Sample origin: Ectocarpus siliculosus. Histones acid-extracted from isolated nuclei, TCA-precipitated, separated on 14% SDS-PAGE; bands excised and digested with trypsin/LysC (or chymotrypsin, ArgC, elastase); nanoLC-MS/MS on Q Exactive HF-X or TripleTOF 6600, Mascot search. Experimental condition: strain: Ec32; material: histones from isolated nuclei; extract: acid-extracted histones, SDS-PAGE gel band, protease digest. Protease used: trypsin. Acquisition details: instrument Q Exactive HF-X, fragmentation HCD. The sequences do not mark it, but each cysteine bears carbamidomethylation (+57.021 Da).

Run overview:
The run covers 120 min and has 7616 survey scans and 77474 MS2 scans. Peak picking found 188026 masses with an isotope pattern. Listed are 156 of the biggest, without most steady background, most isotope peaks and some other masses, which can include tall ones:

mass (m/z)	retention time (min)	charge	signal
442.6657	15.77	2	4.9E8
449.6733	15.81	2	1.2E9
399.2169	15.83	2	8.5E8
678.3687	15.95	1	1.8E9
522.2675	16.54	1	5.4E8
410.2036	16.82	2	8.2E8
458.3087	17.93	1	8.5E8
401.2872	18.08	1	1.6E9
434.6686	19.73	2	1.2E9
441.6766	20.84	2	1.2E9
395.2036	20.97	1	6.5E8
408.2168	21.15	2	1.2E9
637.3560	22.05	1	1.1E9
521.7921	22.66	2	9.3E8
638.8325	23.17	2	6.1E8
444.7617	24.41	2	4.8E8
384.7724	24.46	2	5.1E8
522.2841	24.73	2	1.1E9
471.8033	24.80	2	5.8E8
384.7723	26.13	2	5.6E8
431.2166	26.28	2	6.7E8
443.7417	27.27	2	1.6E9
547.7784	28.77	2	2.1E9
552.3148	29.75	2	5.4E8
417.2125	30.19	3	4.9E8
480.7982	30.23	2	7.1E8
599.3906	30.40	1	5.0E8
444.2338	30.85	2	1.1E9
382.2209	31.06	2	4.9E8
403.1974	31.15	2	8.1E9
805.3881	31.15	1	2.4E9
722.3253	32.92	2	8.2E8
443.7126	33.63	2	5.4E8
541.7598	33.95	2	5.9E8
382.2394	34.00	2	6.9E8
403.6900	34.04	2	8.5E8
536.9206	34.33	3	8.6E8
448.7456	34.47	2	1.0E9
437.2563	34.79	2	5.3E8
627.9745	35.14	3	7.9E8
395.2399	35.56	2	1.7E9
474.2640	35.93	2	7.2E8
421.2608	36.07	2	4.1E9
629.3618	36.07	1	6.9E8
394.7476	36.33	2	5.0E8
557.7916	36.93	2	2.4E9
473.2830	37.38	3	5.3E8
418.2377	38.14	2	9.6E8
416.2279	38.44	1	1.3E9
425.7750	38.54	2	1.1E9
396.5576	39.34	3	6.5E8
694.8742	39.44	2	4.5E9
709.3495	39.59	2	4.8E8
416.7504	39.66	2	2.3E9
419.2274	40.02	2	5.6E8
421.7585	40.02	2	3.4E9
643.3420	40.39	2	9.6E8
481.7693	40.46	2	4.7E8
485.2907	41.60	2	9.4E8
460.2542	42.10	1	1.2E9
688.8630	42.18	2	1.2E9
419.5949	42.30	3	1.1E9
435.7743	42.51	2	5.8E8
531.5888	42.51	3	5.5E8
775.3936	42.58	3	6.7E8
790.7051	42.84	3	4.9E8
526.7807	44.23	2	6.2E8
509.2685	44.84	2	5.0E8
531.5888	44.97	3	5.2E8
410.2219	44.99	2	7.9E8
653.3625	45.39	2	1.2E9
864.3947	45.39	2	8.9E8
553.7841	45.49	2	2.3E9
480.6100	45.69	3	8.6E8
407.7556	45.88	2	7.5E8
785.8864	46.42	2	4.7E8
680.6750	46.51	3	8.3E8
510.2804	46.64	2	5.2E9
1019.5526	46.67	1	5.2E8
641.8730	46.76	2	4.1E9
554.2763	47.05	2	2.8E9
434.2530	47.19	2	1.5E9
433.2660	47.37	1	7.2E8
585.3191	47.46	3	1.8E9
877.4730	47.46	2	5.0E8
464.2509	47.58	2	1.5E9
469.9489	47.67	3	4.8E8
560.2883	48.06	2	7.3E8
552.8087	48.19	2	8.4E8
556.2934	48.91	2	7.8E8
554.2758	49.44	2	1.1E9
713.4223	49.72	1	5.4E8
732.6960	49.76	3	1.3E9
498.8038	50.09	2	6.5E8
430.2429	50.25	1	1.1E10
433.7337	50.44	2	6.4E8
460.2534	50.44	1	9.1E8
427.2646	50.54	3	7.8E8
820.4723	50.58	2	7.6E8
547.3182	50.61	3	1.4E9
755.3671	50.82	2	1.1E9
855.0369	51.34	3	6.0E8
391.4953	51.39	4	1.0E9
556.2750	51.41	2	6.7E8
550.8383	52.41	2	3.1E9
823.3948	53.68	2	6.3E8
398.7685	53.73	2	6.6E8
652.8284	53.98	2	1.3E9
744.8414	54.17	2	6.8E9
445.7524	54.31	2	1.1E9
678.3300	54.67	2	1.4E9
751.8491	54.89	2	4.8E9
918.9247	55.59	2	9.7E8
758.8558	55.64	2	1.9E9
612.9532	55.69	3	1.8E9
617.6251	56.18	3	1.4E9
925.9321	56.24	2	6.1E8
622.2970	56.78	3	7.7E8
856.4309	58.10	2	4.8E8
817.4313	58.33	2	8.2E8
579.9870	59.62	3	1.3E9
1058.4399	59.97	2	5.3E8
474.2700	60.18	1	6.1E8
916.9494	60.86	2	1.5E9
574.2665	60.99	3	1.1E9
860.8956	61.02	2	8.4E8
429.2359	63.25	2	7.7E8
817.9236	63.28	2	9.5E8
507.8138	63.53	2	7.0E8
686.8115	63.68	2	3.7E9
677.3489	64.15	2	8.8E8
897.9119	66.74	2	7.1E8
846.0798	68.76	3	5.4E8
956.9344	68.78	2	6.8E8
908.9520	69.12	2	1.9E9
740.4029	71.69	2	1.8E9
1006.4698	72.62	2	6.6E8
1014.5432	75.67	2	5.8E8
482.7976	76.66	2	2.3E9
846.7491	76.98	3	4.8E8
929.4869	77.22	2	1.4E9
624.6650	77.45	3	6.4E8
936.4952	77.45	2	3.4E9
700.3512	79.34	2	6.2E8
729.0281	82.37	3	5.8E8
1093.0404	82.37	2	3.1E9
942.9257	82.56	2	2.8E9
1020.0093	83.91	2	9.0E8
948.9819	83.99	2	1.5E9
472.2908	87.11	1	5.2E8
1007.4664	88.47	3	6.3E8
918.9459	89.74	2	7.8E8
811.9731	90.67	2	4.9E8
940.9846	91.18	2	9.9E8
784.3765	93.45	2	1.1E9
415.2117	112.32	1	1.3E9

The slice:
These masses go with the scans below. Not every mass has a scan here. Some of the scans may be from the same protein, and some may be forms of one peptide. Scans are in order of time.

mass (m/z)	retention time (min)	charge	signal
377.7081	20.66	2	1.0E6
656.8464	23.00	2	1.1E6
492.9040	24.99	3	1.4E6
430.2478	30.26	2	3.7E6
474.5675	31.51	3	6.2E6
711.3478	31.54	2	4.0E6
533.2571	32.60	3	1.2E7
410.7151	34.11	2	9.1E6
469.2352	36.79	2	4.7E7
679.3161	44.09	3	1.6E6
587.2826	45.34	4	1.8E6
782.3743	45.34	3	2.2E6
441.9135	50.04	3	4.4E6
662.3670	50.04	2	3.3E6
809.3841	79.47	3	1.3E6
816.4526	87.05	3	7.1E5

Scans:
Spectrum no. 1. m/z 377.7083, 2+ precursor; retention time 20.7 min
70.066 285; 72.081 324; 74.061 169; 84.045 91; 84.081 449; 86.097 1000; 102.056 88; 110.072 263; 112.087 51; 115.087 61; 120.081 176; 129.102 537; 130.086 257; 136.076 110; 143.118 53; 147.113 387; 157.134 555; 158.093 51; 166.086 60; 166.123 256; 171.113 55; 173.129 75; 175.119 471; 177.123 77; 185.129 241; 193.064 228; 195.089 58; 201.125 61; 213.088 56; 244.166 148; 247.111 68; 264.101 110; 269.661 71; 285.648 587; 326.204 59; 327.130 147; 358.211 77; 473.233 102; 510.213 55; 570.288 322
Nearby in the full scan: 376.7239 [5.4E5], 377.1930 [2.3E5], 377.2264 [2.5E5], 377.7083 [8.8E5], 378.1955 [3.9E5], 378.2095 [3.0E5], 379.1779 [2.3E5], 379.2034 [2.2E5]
Identified fragments:
147.113 y1
244.166 y2
358.211 y3
473.233 y4
570.288 y5
285.648 y5 2+
185.129 b2
129.102 y1-H2O
130.086 y1-NH3
157.134 a2
213.088 internal-PD
327.130 internal-PDN
70.066 immonium P
84.081 immonium K-NH3
86.097 immonium L/I
Shortlist:
#1 LAPDNPK, 99%
From: Elongation factor 3 (Esi_0084_0061, D7G7M2)

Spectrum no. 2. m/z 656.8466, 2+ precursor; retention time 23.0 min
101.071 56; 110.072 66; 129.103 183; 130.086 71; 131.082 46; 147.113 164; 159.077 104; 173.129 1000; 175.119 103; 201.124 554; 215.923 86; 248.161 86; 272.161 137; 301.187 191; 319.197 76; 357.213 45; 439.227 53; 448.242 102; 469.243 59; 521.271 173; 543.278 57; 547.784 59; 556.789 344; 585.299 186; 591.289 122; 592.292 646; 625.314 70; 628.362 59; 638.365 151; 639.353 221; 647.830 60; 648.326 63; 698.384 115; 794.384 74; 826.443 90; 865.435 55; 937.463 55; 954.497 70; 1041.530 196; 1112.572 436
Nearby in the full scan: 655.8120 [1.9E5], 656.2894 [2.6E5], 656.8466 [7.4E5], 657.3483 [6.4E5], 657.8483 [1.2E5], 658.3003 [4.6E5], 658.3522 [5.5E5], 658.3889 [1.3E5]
Identified fragments:
147.113 y1
248.161 y2
319.197 y3
448.242 y4
585.299 y5
698.384 y6
826.443 y7
954.497 y8
1041.530 y9
521.271 y9 2+
1112.572 y10
556.789 y10 2+
201.124 b2
272.161 b3
129.103 y1-H2O
130.086 y1-NH3
301.187 y3-H2O
547.784 y10-H2O 2+
469.243 b5-H2O
173.129 a2
131.082 internal-AS-CO
159.077 internal-AS
101.071 immonium Q
110.072 immonium H
Shortlist:
#1 TVASQQLHEATK, 99%
From: Elongation factor 3 (Esi_0084_0061, D7G7M2)

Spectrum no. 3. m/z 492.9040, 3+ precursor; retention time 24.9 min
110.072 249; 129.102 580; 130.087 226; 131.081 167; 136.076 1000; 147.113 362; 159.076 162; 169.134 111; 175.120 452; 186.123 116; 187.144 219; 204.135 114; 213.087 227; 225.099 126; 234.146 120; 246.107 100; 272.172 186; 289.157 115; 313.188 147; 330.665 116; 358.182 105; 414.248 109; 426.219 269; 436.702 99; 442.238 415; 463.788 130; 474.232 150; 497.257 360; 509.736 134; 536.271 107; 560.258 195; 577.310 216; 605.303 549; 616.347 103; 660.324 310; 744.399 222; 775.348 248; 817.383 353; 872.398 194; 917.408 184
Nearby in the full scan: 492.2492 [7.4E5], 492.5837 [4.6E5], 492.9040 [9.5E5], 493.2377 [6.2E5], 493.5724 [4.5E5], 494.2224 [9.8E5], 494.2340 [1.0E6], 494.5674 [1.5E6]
Identified fragments:
175.120 y1
426.219 y3
497.257 y4
660.324 y5
330.665 y5 2+
775.348 y6
872.398 y7
436.702 y7 2+
442.238 b4
605.303 b5
817.383 b7
414.248 a4
577.310 a5
213.087 internal-PD
110.072 immonium H
136.076 immonium Y
Shortlist:
#1 GREVYPDYANHR, 99%
From: RRM domain-containing protein (Esi_0005_0014, D8LNL8)

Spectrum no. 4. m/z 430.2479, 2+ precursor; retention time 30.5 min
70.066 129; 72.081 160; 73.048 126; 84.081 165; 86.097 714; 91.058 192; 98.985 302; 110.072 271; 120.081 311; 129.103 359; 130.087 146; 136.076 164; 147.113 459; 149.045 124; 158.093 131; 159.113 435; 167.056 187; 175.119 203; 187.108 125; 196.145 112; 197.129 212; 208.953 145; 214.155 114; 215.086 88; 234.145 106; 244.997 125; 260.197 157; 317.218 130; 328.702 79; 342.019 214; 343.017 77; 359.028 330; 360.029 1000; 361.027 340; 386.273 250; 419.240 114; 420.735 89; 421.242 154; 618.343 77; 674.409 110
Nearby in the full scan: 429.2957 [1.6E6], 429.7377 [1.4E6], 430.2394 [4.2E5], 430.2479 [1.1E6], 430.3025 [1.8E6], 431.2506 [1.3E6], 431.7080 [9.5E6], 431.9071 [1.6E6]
Identified fragments:
147.113 y1
234.145 y2
618.343 y6
129.103 y1-H2O
130.087 y1-NH3
214.155 a2
421.242 precursor-H2O 2+
84.081 immonium K-NH3
86.097 immonium L/I
Shortlist:
#1 QLAEALSK, 90%
From: Elongation factor 3 (Esi_0084_0061, D7G7M2)

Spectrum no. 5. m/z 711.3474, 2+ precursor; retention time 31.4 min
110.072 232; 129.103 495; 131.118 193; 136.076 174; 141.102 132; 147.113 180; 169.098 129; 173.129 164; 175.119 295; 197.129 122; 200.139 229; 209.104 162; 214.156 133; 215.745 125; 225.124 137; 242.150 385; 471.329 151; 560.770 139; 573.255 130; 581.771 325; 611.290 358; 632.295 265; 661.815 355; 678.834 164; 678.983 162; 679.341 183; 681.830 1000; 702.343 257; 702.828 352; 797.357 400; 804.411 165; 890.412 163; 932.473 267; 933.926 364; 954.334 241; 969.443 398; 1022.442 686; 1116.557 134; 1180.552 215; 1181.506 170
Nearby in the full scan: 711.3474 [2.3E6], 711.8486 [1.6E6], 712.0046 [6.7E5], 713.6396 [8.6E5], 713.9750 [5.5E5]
Identified fragments:
147.113 y1
804.411 y7
932.473 y9
1180.552 y11
242.150 b2
129.103 y1-H2O
1116.557 y11-CH4SO
581.771 y11-H2O 2+
225.124 b2-NH3
214.156 a2
702.343 precursor-H2O 2+
Shortlist:
#1 LQTM[+15.9949]GAAQESELK, 90%
From: Elongation factor 3 (Esi_0084_0061, D7G7M2)

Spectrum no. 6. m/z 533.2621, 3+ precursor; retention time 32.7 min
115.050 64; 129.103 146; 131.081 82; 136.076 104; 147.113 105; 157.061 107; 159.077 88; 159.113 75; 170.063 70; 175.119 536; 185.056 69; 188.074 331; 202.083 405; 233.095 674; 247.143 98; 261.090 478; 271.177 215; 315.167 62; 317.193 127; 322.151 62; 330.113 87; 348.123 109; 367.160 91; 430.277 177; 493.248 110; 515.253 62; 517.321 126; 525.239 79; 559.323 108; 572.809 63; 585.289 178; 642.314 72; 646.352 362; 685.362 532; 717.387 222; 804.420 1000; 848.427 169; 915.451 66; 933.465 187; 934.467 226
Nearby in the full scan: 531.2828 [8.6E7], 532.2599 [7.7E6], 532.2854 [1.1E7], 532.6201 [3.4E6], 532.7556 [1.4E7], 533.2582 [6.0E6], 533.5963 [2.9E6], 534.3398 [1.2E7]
Identified fragments:
175.119 y1
685.362 y6
848.427 y7
493.248 y8 2+
585.289 y10 2+
642.314 y11 2+
202.083 b2
315.167 b3
185.056 b2-NH3
322.151 internal-PSH
136.076 immonium Y
Shortlist:
#1 SNLNPSHYPAQVDR, 99%
From: RRM domain-containing protein (Esi_0005_0014, D8LNL8)

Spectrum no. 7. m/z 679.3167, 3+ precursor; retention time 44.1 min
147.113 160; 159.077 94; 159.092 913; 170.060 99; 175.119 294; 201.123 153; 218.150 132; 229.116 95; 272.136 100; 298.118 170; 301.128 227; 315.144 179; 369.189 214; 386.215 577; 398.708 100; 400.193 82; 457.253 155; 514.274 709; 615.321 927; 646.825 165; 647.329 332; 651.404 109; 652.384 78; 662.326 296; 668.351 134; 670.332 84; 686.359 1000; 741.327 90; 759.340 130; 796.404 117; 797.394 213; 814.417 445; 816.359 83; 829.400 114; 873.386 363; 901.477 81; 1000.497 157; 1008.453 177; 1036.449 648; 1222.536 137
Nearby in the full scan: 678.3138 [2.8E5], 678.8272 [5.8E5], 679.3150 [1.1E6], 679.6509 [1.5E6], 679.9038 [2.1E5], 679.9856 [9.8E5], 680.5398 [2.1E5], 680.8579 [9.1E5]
Identified fragments:
175.119 y1
386.215 y4
457.253 y5
514.274 y6
615.321 y7
686.359 y8
814.417 y9
1000.497 y10
301.128 b2
759.340 b8
816.359 b9
873.386 b10
1036.449 b11
1222.536 b12
272.136 y3-NH3
369.189 y4-NH3
668.351 y8-H2O
796.404 y9-H2O
797.394 y9-NH3
398.708 y9-H2O 2+
741.327 b8-H2O
1008.453 a11
159.077 internal-GT
315.144 internal-WQ
159.092 immonium W
Shortlist:
#1 YHGGGTSVGGYWQATGAPGGR, 99%
From: RRM domain-containing protein (Esi_0005_0014, D8LNL8)

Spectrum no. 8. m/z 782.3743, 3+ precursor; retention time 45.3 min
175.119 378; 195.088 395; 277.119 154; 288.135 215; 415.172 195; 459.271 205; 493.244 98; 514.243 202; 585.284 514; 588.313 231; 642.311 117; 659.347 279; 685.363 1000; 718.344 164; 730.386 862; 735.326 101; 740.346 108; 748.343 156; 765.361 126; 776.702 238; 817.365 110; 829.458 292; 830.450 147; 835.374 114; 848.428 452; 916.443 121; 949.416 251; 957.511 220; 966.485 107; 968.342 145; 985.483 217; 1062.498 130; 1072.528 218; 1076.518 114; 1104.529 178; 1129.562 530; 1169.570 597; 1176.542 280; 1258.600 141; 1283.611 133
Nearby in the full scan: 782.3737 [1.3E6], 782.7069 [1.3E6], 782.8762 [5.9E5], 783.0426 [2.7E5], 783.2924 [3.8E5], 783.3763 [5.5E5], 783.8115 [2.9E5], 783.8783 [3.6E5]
Against scan 6, this peptide measures about 747.34 Da heavier. Shared peaks include that scan's y1, y6, y7, y8 2+ and y11 2+. Shifted by that mass: scan 6's b2 to 949.416 (b9 here), b3 to 1062.498 (b10 here).
Identified fragments:
175.119 y1
588.313 y5
685.363 y6
848.428 y7
985.483 y8
493.244 y8 2+
1072.528 y9
1169.570 y10
1283.611 y11
642.311 y11 2+
916.443 y16 2+
1104.529 y20 2+
195.088 b2
415.172 b4
514.243 b5
585.284 b6
748.343 b7
835.374 b8
949.416 b9
1062.498 b10
1176.542 b11
817.365 b8-H2O
740.346 b14-H2O 2+
776.702 precursor-NH3 3+
Shortlist:
#1 HGGYVAYSNLNPSHYPAQVDR, 99%
From: RRM domain-containing protein (Esi_0005_0014, D8LNL8)

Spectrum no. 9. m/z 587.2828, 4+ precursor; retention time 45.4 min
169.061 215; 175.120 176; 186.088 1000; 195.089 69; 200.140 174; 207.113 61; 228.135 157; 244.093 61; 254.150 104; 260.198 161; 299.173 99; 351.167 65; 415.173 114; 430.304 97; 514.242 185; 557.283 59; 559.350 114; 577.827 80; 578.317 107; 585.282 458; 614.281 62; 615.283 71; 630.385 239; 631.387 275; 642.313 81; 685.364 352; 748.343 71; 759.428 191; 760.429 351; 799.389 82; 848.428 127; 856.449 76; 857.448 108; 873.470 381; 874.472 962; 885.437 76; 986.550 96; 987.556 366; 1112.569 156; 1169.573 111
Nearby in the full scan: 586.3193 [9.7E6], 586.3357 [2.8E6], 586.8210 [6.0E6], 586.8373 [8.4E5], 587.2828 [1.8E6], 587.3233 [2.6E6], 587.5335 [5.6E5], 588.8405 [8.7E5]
Identified fragments:
175.120 y1
685.364 y6
848.428 y7
1169.573 y10
642.313 y11 2+
799.389 y14 2+
195.089 b2
415.173 b4
514.242 b5
585.282 b6
748.343 b7
557.283 a6
299.173 internal-AQV
Shortlist:
#1 HGGYVAYSNLNPSHYPAQVDR as its M+1 isotope, 99%
From: RRM domain-containing protein (Esi_0005_0014, D8LNL8)

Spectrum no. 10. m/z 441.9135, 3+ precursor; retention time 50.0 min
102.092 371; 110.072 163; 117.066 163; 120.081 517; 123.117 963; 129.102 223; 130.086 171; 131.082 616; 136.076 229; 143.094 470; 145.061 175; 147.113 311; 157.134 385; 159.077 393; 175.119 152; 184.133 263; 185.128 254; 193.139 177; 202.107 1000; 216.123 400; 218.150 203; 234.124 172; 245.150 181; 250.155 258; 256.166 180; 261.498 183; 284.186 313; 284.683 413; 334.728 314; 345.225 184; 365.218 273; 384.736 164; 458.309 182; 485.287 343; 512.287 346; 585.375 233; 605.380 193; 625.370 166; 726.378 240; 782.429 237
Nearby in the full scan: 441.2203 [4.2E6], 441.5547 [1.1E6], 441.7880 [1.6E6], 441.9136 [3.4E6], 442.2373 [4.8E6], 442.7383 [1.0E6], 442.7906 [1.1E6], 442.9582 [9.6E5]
Identified fragments:
147.113 y1
726.378 y6
159.077 b2
129.102 y1-H2O
130.086 y1-NH3
131.082 a2
110.072 immonium H
Shortlist:
#1 SAAIAAIEALHEK, 90%
From: RRM domain-containing protein (Esi_0005_0014, D8LNL8)

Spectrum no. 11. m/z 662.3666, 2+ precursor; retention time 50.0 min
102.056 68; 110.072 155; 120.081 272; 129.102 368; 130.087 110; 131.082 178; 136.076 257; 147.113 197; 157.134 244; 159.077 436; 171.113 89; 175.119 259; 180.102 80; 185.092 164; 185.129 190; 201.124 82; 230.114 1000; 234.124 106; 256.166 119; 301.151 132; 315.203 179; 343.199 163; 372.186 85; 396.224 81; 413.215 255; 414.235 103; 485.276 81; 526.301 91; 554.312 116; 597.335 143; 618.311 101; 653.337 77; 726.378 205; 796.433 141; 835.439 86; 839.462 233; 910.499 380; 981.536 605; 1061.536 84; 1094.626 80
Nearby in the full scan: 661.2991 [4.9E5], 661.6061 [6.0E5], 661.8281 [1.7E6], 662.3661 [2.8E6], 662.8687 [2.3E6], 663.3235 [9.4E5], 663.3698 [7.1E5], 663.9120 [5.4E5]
The same neutral mass as scan 10, in a different charge state and at about the same time. Recurring here: that scan's b2, y1 and y6.
Identified fragments:
147.113 y1
413.215 y3
526.301 y4
597.335 y5
726.378 y6
839.462 y7
910.499 y8
981.536 y9
1094.626 y10
159.077 b2
230.114 b3
343.199 b4
414.235 b5
485.276 b6
129.102 y1-H2O
130.087 y1-NH3
396.224 b5-H2O
131.082 a2
315.203 a4
157.134 internal-AI-CO
185.129 internal-AI
256.166 internal-AAI
102.056 immonium E
110.072 immonium H
Shortlist:
#1 SAAIAAIEALHEK, 99%
From: RRM domain-containing protein (Esi_0005_0014, D8LNL8)

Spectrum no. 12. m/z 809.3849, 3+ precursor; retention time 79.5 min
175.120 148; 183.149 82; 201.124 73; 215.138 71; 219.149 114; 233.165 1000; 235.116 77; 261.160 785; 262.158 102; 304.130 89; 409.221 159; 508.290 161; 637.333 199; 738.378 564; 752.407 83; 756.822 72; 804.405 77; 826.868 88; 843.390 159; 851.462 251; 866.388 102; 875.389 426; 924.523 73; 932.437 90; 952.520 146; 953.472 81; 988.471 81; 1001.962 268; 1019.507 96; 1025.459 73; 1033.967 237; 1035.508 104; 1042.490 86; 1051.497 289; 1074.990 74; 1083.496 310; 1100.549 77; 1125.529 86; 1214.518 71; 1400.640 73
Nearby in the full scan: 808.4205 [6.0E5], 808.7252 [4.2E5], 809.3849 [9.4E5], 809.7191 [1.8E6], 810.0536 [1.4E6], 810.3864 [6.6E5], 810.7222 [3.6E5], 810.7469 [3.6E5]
Identified fragments:
175.120 y1
409.221 y3
508.290 y4
637.333 y5
738.378 y6
851.462 y7
952.520 y8
1400.640 y12
826.868 y14 2+
875.389 y15 2+
1033.967 y18 2+
1083.496 y19 2+
261.160 b2
843.390 y15-CH4SO 2+
866.388 y15-H2O 2+
1001.962 y18-CH4SO 2+
1025.459 y18-NH3 2+
1051.497 y19-CH4SO 2+
1074.990 y19-NH3 2+
233.165 a2
215.138 internal-TL
Shortlist:
#1 LFVGM[+15.9949]LPHDADDM[+15.9949]TLTEVFSR, 99%
From: RRM domain-containing protein (Esi_0005_0014, D8LNL8)

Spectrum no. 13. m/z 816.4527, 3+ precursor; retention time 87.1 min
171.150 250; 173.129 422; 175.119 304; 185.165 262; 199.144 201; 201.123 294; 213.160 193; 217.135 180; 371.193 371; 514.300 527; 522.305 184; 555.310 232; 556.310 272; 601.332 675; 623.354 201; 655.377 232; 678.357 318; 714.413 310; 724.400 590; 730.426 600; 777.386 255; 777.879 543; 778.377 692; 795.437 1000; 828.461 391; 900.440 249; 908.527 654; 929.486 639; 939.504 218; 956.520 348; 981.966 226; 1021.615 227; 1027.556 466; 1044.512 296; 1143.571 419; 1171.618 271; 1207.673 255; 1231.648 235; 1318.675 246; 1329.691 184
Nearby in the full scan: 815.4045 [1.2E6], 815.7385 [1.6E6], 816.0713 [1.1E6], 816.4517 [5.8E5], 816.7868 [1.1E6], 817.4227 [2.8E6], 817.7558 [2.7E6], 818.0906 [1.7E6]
Identified fragments:
175.119 y1
522.305 y4
623.354 y5
724.400 y6
795.437 y7
908.527 y8
1021.615 y9
1207.673 y11
213.160 b2
678.357 b13 2+
185.165 a2
Shortlist:
#1 VIAKPAETESTLDALLATTFVTR, 99%
From: Elongation factor 3 (Esi_0084_0061, D7G7M2)
Likely co-fragmented peptide: VVAGASAVVFCASGFAQNLSPIER/3 at m/z 817.42, with b2 199.144, y4 514.300, b7 556.310, y5 601.332, b8 655.377, y6 714.413, y7 828.461, y8 956.520, y9 1027.556, y11 1231.648, y12 1318.675

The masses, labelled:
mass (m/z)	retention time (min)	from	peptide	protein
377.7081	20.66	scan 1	LAPDNPK	Elongation factor 3 (D7G7M2)
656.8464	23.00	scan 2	TVASQQLHEATK	Elongation factor 3 (D7G7M2)
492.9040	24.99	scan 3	GREVYPDYANHR	RRM domain-containing protein (D8LNL8)
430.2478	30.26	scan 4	QLAEALSK	Elongation factor 3 (D7G7M2)
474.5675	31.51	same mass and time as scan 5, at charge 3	LQTM[+15.9949]GAAQESELK	Elongation factor 3 (D7G7M2)
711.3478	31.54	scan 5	LQTM[+15.9949]GAAQESELK	Elongation factor 3 (D7G7M2)
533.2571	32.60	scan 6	SNLNPSHYPAQVDR	RRM domain-containing protein (D8LNL8)
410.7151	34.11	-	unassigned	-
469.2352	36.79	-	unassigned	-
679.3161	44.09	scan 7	YHGGGTSVGGYWQATGAPGGR	RRM domain-containing protein (D8LNL8)
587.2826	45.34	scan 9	HGGYVAYSNLNPSHYPAQVDR as its M+1 isotope	RRM domain-containing protein (D8LNL8)
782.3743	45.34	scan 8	HGGYVAYSNLNPSHYPAQVDR	RRM domain-containing protein (D8LNL8)
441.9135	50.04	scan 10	SAAIAAIEALHEK	RRM domain-containing protein (D8LNL8)
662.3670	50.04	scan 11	SAAIAAIEALHEK	RRM domain-containing protein (D8LNL8)
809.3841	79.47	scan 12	LFVGM[+15.9949]LPHDADDM[+15.9949]TLTEVFSR	RRM domain-containing protein (D8LNL8)
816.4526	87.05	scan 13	VIAKPAETESTLDALLATTFVTR	Elongation factor 3 (D7G7M2)

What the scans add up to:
- Scans 1, 2, 4, 5 and 13: 5 peptides of Elongation factor 3 (Esi_0084_0061, D7G7M2). These scans cover residues 35-53, 70-77, 397-419 and 1159-1171 of its 1257 residues.
- Scans 3, 6, 7, 8, 9, 10, 11 and 12: 6 peptides of RRM domain-containing protein (Esi_0005_0014, D8LNL8). These scans cover residues 74-94, 123-135, 179-199, 205-216 and 248-268 of its 583 residues.